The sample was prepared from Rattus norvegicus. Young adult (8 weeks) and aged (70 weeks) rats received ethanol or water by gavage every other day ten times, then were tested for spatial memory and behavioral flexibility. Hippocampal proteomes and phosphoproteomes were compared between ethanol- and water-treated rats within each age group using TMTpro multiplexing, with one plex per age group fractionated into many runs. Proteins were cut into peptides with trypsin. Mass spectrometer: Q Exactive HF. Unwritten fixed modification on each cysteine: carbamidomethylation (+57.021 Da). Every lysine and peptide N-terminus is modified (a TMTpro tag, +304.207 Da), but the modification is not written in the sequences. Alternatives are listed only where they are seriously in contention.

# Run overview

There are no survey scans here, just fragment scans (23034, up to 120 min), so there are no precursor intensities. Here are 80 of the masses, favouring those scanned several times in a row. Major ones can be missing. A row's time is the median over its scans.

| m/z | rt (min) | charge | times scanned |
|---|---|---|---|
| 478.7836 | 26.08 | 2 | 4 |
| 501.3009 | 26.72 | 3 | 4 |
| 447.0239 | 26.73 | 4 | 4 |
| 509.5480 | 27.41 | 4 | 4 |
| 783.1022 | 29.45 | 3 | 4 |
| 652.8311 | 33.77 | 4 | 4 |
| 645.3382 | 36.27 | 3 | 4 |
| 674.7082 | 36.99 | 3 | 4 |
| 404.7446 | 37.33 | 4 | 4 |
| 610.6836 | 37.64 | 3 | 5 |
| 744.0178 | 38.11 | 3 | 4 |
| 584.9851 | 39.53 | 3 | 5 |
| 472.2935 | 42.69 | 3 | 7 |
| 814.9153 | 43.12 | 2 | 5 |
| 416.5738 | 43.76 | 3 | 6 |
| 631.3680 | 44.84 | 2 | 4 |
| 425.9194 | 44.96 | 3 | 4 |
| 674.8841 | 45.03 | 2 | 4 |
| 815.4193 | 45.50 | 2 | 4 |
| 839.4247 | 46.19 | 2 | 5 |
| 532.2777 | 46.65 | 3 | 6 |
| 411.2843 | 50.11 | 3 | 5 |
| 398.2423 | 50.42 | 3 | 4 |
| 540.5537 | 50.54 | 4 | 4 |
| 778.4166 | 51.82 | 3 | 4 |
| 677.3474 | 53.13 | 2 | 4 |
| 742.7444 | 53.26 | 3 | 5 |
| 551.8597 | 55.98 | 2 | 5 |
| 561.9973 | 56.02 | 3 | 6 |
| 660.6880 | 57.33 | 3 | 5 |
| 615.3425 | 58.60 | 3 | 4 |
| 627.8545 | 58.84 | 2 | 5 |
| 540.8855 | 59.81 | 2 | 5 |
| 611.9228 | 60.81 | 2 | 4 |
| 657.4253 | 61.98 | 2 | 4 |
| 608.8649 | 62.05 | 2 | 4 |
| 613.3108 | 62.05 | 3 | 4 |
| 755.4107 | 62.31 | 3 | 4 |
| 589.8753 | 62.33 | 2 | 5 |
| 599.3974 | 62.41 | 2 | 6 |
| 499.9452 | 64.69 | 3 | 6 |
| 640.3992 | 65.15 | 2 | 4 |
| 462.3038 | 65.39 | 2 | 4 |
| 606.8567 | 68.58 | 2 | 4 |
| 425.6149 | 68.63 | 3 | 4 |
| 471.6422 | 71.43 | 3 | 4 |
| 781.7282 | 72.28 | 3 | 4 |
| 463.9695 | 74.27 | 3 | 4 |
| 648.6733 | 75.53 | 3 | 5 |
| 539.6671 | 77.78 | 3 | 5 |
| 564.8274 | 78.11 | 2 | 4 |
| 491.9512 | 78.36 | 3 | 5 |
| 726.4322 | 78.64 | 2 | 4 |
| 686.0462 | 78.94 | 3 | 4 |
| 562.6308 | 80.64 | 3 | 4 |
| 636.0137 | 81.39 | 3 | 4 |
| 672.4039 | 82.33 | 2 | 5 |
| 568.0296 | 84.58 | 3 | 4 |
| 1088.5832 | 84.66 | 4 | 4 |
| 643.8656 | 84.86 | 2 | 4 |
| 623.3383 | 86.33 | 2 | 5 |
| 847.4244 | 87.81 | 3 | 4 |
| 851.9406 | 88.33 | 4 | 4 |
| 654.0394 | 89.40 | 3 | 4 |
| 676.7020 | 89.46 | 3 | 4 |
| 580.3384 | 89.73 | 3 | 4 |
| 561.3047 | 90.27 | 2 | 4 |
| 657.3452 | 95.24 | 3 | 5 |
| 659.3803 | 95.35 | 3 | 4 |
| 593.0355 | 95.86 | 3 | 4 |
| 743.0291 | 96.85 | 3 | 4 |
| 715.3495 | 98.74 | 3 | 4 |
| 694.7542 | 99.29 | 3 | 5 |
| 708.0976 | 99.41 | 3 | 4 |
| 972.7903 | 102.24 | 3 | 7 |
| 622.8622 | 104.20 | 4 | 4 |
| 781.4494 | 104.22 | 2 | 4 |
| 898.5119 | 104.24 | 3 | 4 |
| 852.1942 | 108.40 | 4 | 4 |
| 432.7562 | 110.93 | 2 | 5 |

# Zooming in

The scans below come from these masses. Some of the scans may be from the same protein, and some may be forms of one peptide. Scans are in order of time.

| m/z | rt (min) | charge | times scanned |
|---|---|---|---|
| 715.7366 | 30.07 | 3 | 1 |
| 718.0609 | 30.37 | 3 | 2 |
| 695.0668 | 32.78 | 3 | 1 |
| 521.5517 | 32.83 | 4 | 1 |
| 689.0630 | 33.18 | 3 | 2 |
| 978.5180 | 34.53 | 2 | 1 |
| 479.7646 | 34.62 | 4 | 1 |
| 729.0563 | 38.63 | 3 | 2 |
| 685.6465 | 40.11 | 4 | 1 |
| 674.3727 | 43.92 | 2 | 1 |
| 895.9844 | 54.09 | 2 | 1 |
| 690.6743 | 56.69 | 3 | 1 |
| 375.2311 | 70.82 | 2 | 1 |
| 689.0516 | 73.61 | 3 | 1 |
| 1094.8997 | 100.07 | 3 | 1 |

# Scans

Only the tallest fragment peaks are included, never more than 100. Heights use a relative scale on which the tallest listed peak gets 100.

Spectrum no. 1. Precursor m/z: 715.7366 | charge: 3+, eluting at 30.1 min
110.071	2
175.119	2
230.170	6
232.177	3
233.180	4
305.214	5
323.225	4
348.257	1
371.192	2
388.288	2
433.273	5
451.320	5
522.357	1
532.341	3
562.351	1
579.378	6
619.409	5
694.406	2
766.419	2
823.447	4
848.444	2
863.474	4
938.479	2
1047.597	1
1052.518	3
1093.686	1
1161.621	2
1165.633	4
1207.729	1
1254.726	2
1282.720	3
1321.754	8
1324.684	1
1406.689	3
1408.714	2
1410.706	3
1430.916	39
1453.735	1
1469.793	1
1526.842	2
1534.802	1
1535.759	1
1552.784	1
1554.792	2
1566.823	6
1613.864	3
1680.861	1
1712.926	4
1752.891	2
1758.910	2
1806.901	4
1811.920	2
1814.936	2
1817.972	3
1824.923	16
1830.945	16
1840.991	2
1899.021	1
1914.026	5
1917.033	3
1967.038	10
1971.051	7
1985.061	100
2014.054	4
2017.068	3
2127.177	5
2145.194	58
Peaks accounted for:
- y1, 451.320
- y2, 579.378
- y3, 694.406
- y4, 823.447
- y5, 938.479
- y6, 1052.518
- y8, 1613.864
- y9, 1712.926
- b1, 433.273
- b2, 532.341
- b4, 1093.686
- b5, 1207.729
- b8, 1566.823
- y2-17, 562.351
- prec, 2145.194
- whole tag, 305.214
Peptide candidates:
#1 QVEKNDEDQK | 90%

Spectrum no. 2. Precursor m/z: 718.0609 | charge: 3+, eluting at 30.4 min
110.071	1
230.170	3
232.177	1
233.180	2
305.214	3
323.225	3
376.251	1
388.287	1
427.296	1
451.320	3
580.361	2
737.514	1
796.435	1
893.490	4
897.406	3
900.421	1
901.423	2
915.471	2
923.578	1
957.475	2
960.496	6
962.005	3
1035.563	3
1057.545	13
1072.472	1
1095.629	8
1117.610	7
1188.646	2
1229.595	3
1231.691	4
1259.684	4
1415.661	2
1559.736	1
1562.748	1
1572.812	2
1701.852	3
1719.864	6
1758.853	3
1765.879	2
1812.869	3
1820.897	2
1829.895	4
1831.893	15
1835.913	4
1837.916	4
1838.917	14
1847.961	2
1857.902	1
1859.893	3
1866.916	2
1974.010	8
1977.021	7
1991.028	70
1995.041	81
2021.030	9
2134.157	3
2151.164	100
Peaks accounted for:
- y1, 451.320
- y2, 580.361
- y4, 796.435
- y5, 893.490
- y7, 1035.563
- y9, 1229.595
- y11, 1415.661
- b1, 737.514
- b3, 923.578
- b5, 1117.610
- b6, 1188.646
- b7, 1259.684
- b10, 1572.812
- b11, 1701.852
- a7, 1231.691
- whole tag, 305.214
Peptide candidates:
#1 KGEGDAAPSEEK, carrying a sodium ion in place of a proton (+21.982 Da) at an undetermined site | 40%

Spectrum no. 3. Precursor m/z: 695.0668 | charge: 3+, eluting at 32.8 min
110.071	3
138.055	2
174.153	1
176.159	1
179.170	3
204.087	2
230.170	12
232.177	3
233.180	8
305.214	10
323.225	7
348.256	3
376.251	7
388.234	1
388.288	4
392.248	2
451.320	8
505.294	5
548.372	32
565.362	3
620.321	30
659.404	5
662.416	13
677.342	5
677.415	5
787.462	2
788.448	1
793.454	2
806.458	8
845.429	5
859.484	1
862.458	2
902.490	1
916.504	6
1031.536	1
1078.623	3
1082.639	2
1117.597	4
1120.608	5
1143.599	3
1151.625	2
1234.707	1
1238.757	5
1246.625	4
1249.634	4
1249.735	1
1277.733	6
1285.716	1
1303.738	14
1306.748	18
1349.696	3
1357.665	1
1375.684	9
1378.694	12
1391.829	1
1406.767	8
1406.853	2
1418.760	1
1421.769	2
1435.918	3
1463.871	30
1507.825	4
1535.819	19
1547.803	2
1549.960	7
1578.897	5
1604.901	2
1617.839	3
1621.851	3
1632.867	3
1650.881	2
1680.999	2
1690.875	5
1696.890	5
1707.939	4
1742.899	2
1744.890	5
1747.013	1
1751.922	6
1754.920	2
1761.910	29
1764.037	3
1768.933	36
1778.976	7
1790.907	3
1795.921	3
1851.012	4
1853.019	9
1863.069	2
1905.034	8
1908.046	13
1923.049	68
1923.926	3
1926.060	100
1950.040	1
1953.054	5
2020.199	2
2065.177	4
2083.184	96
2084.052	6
Peaks accounted for:
- y1, 451.320
- y2, 548.372
- y3, 677.415
- y4, 806.458
- y5, 1238.757
- y7, 1406.853
- y8, 1463.871
- y9, 1578.897
- y10, 1707.939
- b1, 376.251
- b2, 505.294
- b3, 620.321
- b4, 677.342
- b6, 845.429
- b7, 1277.733
- b8, 1406.767
- b9, 1535.819
- b10, 1632.867
- y3-18, 659.404
- y4-18, 788.448
- a1, 348.256
- a7, 1249.735
- a9, 1507.825
- prec, 2083.184
- int. PAKEE, 859.484
- whole tag, 305.214
Peptide candidates:
#1 AEDGPAKEEPK | 99%

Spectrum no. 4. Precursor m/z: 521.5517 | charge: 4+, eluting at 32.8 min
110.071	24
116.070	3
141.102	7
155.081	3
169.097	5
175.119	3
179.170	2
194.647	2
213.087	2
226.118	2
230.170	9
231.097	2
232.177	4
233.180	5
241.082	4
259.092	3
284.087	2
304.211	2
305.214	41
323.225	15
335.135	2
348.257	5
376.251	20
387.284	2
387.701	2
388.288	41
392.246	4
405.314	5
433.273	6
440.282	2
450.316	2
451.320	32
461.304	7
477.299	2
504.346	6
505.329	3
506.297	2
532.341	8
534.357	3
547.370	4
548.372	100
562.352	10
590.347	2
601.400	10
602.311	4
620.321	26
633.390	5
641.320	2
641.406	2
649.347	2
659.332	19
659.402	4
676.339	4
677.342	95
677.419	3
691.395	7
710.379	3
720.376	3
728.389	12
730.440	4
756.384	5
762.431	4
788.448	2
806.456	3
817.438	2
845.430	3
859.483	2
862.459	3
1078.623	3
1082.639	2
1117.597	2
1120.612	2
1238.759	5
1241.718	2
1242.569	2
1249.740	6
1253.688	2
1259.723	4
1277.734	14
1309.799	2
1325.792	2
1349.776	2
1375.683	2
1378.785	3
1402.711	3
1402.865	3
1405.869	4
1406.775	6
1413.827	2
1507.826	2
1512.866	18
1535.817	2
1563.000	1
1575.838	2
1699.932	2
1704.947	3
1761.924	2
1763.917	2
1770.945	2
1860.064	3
Same neutral mass as scan 3, at another charge and at about the same time. Shared peaks include scan 3's b7, b8, b9, y1, y2, y3, y4 and y5.
Peaks accounted for:
- y1, 451.320
- y2, 548.372
- y3, 677.419
- y4, 806.456
- y5, 1238.759
- y6, 1309.799
- b1, 376.251
- b3, 620.321
- b4, 677.342
- b6, 845.430
- b7, 1277.734
- b8, 1406.775
- b9, 1535.817
- y3-18, 659.402
- y4-18, 788.448
- b3-18, 602.311
- b4-18, 659.332
- b5-18, 756.384
- b7-18, 1259.723
- a1, 348.257
- a2, 477.299
- a4, 649.347
- a6, 817.438
- a7, 1249.740
- a8, 1378.785
- a9, 1507.826
- int. PA-28, 141.102
- int. GP, 155.081
- int. PA, 169.097
- int. GPA, 226.118
- int. EE-28, 231.097
- int. EE-18, 241.082
- int. EE, 259.092
- int. AK, 504.346
- int. KE-28, 534.357
- int. KE, 562.352
- int. PAK, 601.400
- int. AKE, 633.390
- int. KEE, 691.395
- int. PAKE, 730.440
- int. AKEE, 762.431
- int. PAKEE, 859.483
- whole tag, 305.214
Peptide candidates:
#1 AEDGPAKEEPK | 99%

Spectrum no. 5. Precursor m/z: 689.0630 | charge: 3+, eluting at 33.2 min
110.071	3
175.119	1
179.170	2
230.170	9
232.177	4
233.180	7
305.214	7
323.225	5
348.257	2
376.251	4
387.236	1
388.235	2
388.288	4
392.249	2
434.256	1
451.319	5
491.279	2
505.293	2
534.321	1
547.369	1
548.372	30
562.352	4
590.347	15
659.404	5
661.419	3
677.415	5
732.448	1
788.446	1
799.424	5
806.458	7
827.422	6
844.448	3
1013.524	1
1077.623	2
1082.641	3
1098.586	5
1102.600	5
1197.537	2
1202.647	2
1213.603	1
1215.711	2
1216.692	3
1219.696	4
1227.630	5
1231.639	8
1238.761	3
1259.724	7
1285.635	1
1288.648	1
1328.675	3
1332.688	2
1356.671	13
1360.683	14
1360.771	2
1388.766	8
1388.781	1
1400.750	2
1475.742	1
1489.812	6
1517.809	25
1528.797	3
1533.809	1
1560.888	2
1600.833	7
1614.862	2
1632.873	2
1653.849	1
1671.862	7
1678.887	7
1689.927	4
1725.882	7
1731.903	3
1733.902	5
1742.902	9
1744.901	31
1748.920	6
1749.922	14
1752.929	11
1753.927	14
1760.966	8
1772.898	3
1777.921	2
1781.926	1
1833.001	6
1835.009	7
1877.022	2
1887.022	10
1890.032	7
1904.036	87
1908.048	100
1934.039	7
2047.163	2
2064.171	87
Against scan 4, this peptide measures about 18.01 Da lighter. Recurring here: that scan's b1, y1, y2, y3, y4 and y5. Moved by the same mass: scan 4's b6 to 827.422, b7 to 1259.724, b8 to 1388.766, b9 to 1517.809.
Peaks accounted for:
- y1, 451.319
- y2, 548.372
- y3, 677.415
- y4, 806.458
- y5, 1238.761
- y9, 1560.888
- y10, 1689.927
- b1, 376.251
- b2, 505.293
- b6, 827.422
- b7, 1259.724
- b8, 1388.766
- b9, 1517.809
- b10, 1614.862
- y3-18, 659.404
- y4-18, 788.446
- b10-17^2, 799.424
- a1, 348.257
- a8, 1360.771
- a9, 1489.812
- whole tag, 305.214
Peptide candidates:
#1 AED[-18.0106]GPAKEEPK | 85%

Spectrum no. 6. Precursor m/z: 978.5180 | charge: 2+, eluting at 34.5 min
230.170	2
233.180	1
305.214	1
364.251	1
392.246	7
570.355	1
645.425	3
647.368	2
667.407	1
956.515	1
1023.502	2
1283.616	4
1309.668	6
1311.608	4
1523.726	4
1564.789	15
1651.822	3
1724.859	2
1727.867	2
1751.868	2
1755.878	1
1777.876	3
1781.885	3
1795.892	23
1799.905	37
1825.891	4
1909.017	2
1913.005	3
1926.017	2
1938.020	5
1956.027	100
Peaks accounted for:
- y3, 645.425
- y11, 1309.668
- y14, 1564.789
- b1, 392.246
- b4, 647.368
- b8, 1023.502
- b12, 1311.608
- a1, 364.251
- a12, 1283.616
- prec, 1956.027
- whole tag, 305.214
Peptide candidates:
#1 SPGTPAGEGSGSPPK + a sodium ion in place of a proton (+21.982 Da) (site open) | 40%

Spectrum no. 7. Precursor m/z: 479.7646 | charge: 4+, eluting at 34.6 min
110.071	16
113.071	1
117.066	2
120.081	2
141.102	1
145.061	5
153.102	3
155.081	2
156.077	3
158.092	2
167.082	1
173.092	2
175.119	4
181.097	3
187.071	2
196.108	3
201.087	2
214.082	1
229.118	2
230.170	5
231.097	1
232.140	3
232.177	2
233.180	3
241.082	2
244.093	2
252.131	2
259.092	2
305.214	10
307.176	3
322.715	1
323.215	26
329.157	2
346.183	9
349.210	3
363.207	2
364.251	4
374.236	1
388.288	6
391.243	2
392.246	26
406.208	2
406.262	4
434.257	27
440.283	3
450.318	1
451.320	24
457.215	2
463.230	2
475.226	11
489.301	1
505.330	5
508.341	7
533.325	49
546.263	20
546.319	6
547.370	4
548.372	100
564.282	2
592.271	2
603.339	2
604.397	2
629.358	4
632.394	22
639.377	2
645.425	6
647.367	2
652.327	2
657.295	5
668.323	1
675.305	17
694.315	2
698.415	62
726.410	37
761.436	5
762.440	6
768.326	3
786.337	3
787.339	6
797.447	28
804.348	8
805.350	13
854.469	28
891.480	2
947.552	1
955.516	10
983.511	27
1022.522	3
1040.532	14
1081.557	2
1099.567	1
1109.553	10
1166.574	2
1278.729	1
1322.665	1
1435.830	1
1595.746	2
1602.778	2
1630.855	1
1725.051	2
Peaks accounted for:
- y1, 451.320
- y2, 548.372
- y3, 645.425
- y3^2, 323.215
- b1, 392.246
- b2, 489.301
- b3, 546.319
- b4, 629.358
- b5, 726.410
- b6, 797.447
- b7, 854.469
- b8, 983.511
- b9, 1040.532
- b9-18, 1022.522
- b10-18, 1109.553
- b11-18, 1166.574
- a1, 364.251
- a5, 698.415
- a8, 955.516
- int. GS-28, 117.066
- int. GS, 145.061
- int. T[-18.0106]P-28, 153.102
- int. PG, 155.081
- int. T[-18.0106]P, 181.097
- int. GE, 187.071
- int. GEG, 244.093
- int. PGT[-18.0106]PA, 406.208
- int. PGT[-18.0106]PAG, 463.230
- whole tag, 305.214
Peptide candidates:
#1 SPGT[-18.0106]PAGEGSGSPPK | 35%
#2 SPGTPAGE[-18.0106]GSGSPPK | 10%
The doubt is over which residue is modified.

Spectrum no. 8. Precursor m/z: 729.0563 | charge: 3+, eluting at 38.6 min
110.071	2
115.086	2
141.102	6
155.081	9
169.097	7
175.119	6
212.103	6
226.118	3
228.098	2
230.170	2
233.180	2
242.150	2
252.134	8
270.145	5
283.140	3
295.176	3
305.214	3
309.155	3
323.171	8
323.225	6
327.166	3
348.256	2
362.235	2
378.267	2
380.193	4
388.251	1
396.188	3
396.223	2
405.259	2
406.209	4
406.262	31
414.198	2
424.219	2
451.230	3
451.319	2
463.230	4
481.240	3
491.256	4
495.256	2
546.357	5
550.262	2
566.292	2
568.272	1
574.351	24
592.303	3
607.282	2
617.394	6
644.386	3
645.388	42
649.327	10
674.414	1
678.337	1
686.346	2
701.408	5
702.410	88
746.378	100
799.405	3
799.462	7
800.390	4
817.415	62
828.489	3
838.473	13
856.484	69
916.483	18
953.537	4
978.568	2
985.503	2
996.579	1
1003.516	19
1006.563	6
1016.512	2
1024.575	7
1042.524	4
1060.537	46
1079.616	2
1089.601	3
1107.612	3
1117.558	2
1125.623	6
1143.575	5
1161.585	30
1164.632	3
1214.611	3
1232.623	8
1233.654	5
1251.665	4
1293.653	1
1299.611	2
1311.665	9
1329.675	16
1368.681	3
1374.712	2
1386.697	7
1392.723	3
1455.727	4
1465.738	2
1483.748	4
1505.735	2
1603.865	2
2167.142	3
Peaks accounted for:
- y1, 175.119
- y4, 491.256
- y5, 592.303
- y6, 649.327
- y7, 746.378
- y8, 817.415
- y9, 916.483
- y10, 1003.516
- y11, 1060.537
- y12, 1161.585
- y13, 1232.623
- y14, 1329.675
- y15, 1386.697
- y16, 1483.748
- b1, 406.262
- b3, 574.351
- b4, 645.388
- b5, 702.410
- b6, 799.462
- b7, 856.484
- b8, 953.537
- b9, 1024.575
- b10, 1125.623
- y8-18, 799.405
- y8-17, 800.390
- y10-18, 985.503
- y11-18, 1042.524
- y12-18, 1143.575
- y13-18, 1214.611
- y14-18, 1311.665
- y15-18, 1368.681
- y16-18, 1465.738
- b7-18, 838.473
- b9-18, 1006.563
- b10-18, 1107.612
- b11-18, 1164.632
- b12-18, 1251.665
- a1, 378.267
- a3, 546.357
- a4, 617.394
- a5, 674.414
- a7, 828.489
- a9, 996.579
- int. PA-28, 141.102
- int. GP, 155.081
- int. PA, 169.097
- int. GPG, 212.103
- int. AGP, 226.118
- int. PGP, 252.134
- int. PAT, 270.145
- int. AGPG, 283.140
- int. GPGP, 309.155
- int. PGPA, 323.171
- int. GPAT, 327.166
- int. PATGS, 414.198
- int. PGPAT, 424.219
- int. PAAGPG, 451.230
- int. PGPATG, 481.240
- whole tag, 305.214
Peptide candidates:
#1 TPAAGPGPATGSVAPGTSTQR | 99%

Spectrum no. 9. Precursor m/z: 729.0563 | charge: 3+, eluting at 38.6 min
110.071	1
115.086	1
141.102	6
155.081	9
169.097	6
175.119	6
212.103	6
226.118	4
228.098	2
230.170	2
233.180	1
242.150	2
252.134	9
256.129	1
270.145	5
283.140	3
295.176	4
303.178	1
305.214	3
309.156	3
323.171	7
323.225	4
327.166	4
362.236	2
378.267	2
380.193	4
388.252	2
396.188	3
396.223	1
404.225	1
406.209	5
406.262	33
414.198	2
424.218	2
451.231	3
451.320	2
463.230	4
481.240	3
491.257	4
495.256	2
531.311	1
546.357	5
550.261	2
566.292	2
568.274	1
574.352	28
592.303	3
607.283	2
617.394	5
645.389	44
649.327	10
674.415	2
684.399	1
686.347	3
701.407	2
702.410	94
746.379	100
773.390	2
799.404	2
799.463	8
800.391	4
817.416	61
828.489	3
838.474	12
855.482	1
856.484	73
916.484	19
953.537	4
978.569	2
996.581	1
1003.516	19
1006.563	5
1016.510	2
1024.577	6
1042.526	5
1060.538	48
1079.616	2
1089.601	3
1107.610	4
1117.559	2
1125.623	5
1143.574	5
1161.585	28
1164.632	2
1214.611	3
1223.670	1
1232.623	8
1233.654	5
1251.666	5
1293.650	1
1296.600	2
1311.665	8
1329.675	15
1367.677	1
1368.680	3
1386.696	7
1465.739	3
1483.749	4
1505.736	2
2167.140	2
The same precursor as scan 8 and at about the same time. The peaks in common include that scan's y9, y10, y11, y12, y13, y14, y15 and y16.
Peaks accounted for:
- y1, 175.119
- y2, 303.178
- y3, 404.225
- y4, 491.257
- y5, 592.303
- y6, 649.327
- y7, 746.379
- y8, 817.416
- y9, 916.484
- y10, 1003.516
- y11, 1060.538
- y12, 1161.585
- y13, 1232.623
- y14, 1329.675
- y15, 1386.696
- y16, 1483.749
- b1, 406.262
- b3, 574.352
- b4, 645.389
- b5, 702.410
- b6, 799.463
- b7, 856.484
- b8, 953.537
- b9, 1024.577
- b10, 1125.623
- y8-18, 799.404
- y8-17, 800.391
- y11-18, 1042.526
- y12-18, 1143.574
- y13-18, 1214.611
- y14-18, 1311.665
- y15-18, 1368.680
- y16-18, 1465.739
- b5-18, 684.399
- b7-18, 838.474
- b9-18, 1006.563
- b10-18, 1107.610
- b11-18, 1164.632
- b12-18, 1251.666
- a1, 378.267
- a3, 546.357
- a4, 617.394
- a5, 674.415
- a7, 828.489
- a9, 996.581
- int. PA-28, 141.102
- int. GP, 155.081
- int. PA, 169.097
- int. GPG, 212.103
- int. AGP, 226.118
- int. PGP, 252.134
- int. PGT, 256.129
- int. PAT, 270.145
- int. AGPG, 283.140
- int. GPGP, 309.156
- int. PGPA, 323.171
- int. GPAT, 327.166
- int. PATGS, 414.198
- int. PGPAT, 424.218
- int. PAAGPG, 451.231
- int. PGPATG, 481.240
- whole tag, 305.214
Peptide candidates:
#1 TPAAGPGPATGSVAPGTSTQR | 99%

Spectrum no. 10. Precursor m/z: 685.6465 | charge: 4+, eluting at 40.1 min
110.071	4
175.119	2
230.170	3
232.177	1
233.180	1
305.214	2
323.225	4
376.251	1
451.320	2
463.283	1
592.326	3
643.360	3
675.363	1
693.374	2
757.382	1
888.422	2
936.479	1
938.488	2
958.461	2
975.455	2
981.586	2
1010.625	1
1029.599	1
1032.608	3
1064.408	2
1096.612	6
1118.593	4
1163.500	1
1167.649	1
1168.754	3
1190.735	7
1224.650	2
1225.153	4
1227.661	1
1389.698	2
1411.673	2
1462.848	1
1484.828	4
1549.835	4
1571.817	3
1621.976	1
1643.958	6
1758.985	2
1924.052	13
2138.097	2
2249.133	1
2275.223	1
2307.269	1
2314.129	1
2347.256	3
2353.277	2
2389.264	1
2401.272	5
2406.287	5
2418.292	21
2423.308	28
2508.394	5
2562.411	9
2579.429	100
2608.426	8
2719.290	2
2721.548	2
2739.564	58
Peaks accounted for:
- y1, 451.320
- y5, 1190.735
- y10, 1643.958
- y11, 1758.985
- b3, 981.586
- b4, 1096.612
- b5, 1167.649
- b9, 1549.835
- prec, 2739.564
- whole tag, 305.214
Peptide candidates:
#1 EKDDAPVADGVEKK and a sodium ion in place of a proton (+21.982 Da), position not fixed by the fragments | 40%

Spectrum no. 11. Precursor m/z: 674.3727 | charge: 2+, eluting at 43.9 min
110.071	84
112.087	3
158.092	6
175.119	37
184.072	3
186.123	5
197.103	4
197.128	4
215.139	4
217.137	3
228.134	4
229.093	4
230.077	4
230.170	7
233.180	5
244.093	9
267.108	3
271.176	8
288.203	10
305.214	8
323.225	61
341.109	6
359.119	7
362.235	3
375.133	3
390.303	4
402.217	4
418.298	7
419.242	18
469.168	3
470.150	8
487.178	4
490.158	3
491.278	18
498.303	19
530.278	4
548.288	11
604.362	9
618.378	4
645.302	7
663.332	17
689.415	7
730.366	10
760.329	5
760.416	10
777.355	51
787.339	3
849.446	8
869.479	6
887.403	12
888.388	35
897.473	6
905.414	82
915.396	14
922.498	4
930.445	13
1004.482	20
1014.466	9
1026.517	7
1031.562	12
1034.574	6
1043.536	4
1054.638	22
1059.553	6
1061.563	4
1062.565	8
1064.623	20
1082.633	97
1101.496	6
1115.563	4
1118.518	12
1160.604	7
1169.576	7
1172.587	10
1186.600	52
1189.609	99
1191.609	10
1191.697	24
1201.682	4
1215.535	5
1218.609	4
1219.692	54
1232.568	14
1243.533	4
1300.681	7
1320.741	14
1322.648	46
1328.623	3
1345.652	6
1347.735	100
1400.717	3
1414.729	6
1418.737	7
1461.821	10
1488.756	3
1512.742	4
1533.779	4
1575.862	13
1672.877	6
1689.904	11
Peaks accounted for:
- y1, 175.119
- y2, 288.203
- y6, 730.366
- y8, 930.445
- b1, 418.298
- b3, 618.378
- b4, 689.415
- b5, 849.446
- y1-17, 158.092
- y2-17, 271.176
- a1, 390.303
- prec, 1347.735
- R-17 immonium, 112.087
- whole tag, 305.214
Peptide candidates:
#1 IAEACPNIR | 90%

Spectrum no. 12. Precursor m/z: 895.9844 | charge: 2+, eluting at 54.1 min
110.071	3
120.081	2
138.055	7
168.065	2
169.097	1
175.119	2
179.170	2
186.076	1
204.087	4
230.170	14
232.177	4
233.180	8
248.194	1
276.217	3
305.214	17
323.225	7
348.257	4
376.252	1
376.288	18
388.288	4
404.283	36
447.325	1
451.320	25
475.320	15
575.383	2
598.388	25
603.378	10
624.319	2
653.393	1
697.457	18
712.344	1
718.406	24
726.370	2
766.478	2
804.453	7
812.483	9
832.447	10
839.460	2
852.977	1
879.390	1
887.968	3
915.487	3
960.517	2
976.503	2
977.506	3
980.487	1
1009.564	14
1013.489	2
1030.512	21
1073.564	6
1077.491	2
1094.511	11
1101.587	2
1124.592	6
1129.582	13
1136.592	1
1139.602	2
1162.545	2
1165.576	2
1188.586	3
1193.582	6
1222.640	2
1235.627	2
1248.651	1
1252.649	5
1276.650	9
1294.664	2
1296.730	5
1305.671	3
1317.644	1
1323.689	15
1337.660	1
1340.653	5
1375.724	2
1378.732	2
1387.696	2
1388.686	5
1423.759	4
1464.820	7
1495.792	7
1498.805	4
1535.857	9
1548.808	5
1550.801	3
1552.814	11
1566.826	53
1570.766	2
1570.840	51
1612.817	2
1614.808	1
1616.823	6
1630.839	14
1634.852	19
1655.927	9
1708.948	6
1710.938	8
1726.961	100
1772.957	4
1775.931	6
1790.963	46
Peaks accounted for:
- y1, 451.320
- y2, 598.388
- y3, 697.457
- y4, 812.483
- y6, 1073.564
- y7, 1188.586
- y9, 1387.696
- b1, 404.283
- b2, 475.320
- b3, 603.378
- b4, 718.406
- b5, 832.447
- b7, 1094.511
- b8, 1193.582
- b9, 1340.653
- y6-64, 1009.564
- y7-64, 1124.592
- y8-64, 1252.649
- y9-64, 1323.689
- b6-64, 915.487
- b7-64, 1030.512
- b7-17, 1077.491
- b8-64, 1129.582
- b9-64, 1276.650
- a1, 376.288
- a2, 447.325
- a3, 575.383
- a5, 804.453
- a8, 1165.576
- prec, 1790.963
- F immonium, 120.081
- whole tag, 305.214
Peptide candidates:
#1 VAQDNM[+15.9949]DVFK | 99%

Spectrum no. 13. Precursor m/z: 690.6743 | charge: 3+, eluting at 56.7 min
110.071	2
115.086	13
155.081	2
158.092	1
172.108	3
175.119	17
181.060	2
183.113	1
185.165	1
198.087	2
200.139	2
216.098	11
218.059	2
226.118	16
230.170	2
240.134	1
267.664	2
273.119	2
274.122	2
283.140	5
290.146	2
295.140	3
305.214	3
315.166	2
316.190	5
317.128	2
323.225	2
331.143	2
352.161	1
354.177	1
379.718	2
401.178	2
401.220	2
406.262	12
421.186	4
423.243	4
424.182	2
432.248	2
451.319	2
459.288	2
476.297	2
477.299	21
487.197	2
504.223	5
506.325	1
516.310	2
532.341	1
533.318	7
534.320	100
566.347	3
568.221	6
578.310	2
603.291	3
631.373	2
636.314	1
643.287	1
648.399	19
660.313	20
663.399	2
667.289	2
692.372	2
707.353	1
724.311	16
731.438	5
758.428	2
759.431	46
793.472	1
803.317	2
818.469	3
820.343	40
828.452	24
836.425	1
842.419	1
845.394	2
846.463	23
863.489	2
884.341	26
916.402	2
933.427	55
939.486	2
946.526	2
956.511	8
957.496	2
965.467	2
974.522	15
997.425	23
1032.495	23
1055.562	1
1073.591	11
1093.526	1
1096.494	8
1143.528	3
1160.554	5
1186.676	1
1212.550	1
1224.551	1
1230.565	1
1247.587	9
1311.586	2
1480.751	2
Peaks accounted for:
- y1, 175.119
- y2, 290.146
- y3, 421.186
- y4, 568.221
- y5, 667.289
- y6, 724.311
- y7, 884.341
- y8, 997.425
- y9, 1096.494
- y10, 1224.551
- y11, 1311.586
- b1, 406.262
- b2, 477.299
- b3, 534.320
- b4, 631.373
- b5, 759.431
- b6, 846.463
- b7, 974.522
- b8, 1073.591
- b9, 1186.676
- y1-17, 158.092
- y2-17, 273.119
- y4-64, 504.223
- y5-64, 603.291
- y6-64, 660.313
- y7-64, 820.343
- y8-64, 933.427
- y9-64, 1032.495
- y10-64, 1160.554
- y11-64, 1247.587
- b2-18, 459.288
- b3-18, 516.310
- b6-18, 828.452
- b7-18, 956.511
- b7-17, 957.496
- a3, 506.325
- a5, 731.438
- a6, 818.469
- a7, 946.526
- int. GP, 155.081
- int. QS-18, 198.087
- int. QS, 216.098
- int. CG, 218.059
- int. PQ, 226.118
- int. LC, 274.122
- int. GPQ, 283.140
- int. SQV, 315.166
- int. CGV, 317.128
- int. LCG, 331.143
- int. AGPQ, 354.177
- whole tag, 305.214
Peptide candidates:
#1 TAGPQSQVLCGVM[+15.9949]MDR | 95%
Looks chimeric with: QVCSGEQLANLDK, 3+, precursor 690.71. Ions: y1 451.319, b2 532.341, y2 566.347, b3 692.372, y4 793.472, b5 836.425, b6 965.467, b7 1093.526

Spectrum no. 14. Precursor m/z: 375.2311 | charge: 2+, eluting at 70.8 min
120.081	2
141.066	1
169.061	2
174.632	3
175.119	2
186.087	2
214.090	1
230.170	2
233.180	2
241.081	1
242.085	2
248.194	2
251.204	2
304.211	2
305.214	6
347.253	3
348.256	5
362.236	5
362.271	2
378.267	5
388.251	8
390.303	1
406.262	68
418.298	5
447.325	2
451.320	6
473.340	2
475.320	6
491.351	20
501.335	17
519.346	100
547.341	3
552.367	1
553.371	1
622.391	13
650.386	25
Peaks accounted for: nothing assigned
Peptide candidates: no confident match

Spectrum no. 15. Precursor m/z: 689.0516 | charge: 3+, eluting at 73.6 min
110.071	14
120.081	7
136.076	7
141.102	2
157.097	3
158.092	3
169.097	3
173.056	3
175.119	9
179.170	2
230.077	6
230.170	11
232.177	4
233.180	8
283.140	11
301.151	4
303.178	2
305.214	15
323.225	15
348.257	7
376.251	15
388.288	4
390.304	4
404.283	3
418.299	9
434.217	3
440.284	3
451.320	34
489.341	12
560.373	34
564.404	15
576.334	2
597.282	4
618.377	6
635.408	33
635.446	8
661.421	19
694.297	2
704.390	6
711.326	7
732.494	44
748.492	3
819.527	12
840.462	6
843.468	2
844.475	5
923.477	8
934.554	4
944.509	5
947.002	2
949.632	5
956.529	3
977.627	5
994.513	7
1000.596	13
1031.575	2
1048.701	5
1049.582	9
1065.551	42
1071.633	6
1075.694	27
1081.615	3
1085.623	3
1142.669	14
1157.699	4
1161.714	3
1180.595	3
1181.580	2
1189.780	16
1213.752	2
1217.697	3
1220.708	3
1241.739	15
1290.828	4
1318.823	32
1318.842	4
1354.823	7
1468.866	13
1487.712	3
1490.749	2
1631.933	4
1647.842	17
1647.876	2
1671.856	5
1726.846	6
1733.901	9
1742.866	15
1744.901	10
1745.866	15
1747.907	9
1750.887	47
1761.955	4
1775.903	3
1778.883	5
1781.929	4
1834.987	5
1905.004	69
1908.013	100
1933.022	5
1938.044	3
Peaks accounted for: nothing assigned
Peptide candidates: unassigned

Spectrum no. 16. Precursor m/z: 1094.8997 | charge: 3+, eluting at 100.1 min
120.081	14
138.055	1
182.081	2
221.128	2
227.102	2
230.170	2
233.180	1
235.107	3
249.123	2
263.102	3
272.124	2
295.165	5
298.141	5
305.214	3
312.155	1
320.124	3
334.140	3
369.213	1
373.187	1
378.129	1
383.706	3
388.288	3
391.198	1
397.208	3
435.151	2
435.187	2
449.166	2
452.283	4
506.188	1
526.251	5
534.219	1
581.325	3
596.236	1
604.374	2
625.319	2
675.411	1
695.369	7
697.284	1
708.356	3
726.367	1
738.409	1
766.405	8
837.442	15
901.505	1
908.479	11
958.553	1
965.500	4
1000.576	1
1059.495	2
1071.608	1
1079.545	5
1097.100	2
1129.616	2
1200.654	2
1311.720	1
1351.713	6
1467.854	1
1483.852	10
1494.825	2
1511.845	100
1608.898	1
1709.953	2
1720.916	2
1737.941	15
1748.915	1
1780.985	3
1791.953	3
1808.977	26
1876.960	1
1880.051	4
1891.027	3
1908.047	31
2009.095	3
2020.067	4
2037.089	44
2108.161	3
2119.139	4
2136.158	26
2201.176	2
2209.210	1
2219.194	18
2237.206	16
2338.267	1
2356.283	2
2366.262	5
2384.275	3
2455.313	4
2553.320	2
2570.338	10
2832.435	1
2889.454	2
Peaks accounted for:
- y1, 182.081
- y2, 295.165
- b1, 452.283
- b2, 581.325
- b3, 695.369
- b4, 766.405
- b5, 837.442
- b6, 908.479
- b7, 965.500
- b8, 1079.545
- b9, 1511.845
- b10, 1608.898
- b11, 1737.941
- b12, 1808.977
- b13, 1908.047
- b14, 2037.089
- b15, 2136.158
- b16, 2237.206
- b17, 2384.275
- b18, 2455.313
- b19, 2570.338
- b21, 2832.435
- b22, 2889.454
- b9-17, 1494.825
- b11-17, 1720.916
- b12-17, 1791.953
- b13-17, 1891.027
- b14-17, 2020.067
- b15-17, 2119.139
- b16-18, 2219.194
- b17-18, 2366.262
- b19-17, 2553.320
- a4, 738.409
- a9, 1483.852
- a11, 1709.953
- a12, 1780.985
- a13, 1880.051
- a14, 2009.095
- a15, 2108.161
- a16, 2209.210
- a17, 2356.283
- int. TF-28, 221.128
- int. PE, 227.102
- int. DF-28, 235.107
- int. TF, 249.123
- int. DF, 263.102
- int. DGV, 272.124
- int. PEA, 298.141
- int. FDG, 320.124
- int. FAD, 334.140
- int. DFD, 378.129
- int. PEAV, 397.208
- int. DFDG, 435.151
- int. TFAD, 435.187
- int. ADFD, 449.166
- int. PEAVE, 526.251
- int. GNK, 604.374
- int. PEAVEV, 625.319
- int. AGNK, 675.411
- F immonium, 120.081
- whole tag, 305.214
Peptide candidates:
#1 FENAAAGNKPEAVEVTFADFDGVLY | 99%

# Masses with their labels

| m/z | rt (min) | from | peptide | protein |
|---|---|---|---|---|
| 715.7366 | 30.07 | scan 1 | QVEKNDEDQK | Gap43 |
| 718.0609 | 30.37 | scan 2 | KGEGDAAPSEEK with a sodium ion in place of a proton (+21.982 Da); the site is not settled (only a guess) | Gap43, if the peptide is right |
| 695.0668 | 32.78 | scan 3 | AEDGPAKEEPK | Gap43 |
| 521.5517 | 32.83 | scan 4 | AEDGPAKEEPK | Gap43 |
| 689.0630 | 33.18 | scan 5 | AED[-18.0106]GPAKEEPK | Gap43 |
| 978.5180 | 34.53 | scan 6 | SPGTPAGEGSGSPPK + a sodium ion in place of a proton (+21.982 Da) (site open) (only a guess) | Add1, if the peptide is right |
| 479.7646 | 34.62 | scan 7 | SPGT[-18.0106]PAGEGSGSPPK (only a guess) | Add1, if the peptide is right |
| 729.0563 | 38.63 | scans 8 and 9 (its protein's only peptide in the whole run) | TPAAGPGPATGSVAPGTSTQR | Tmem271 (rests on one peptide) |
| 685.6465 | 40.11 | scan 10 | EKDDAPVADGVEKK, carrying a sodium ion in place of a proton (+21.982 Da) at an undetermined site (only a guess) | Gap43, if the peptide is right |
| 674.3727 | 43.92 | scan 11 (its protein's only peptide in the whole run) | IAEACPNIR | Tbce (rests on one peptide) |
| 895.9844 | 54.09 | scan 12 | VAQDNM[+15.9949]DVFK | Ctnna2 |
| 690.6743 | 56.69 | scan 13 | TAGPQSQVLCGVM[+15.9949]MDR | Add1 |
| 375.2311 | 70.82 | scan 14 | unknown | - |
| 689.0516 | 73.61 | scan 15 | unknown | - |
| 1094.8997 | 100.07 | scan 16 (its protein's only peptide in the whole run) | FENAAAGNKPEAVEVTFADFDGVLY | Arpc2 (rests on one peptide) |

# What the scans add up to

- Scans 1, 3, 4 and 5: 2 peptides of Neuromodulin (Gap43, P07936). These scans cover residues 10-19 and 147-157 of its 226 residues. Scans 2 and 10 may belong here too.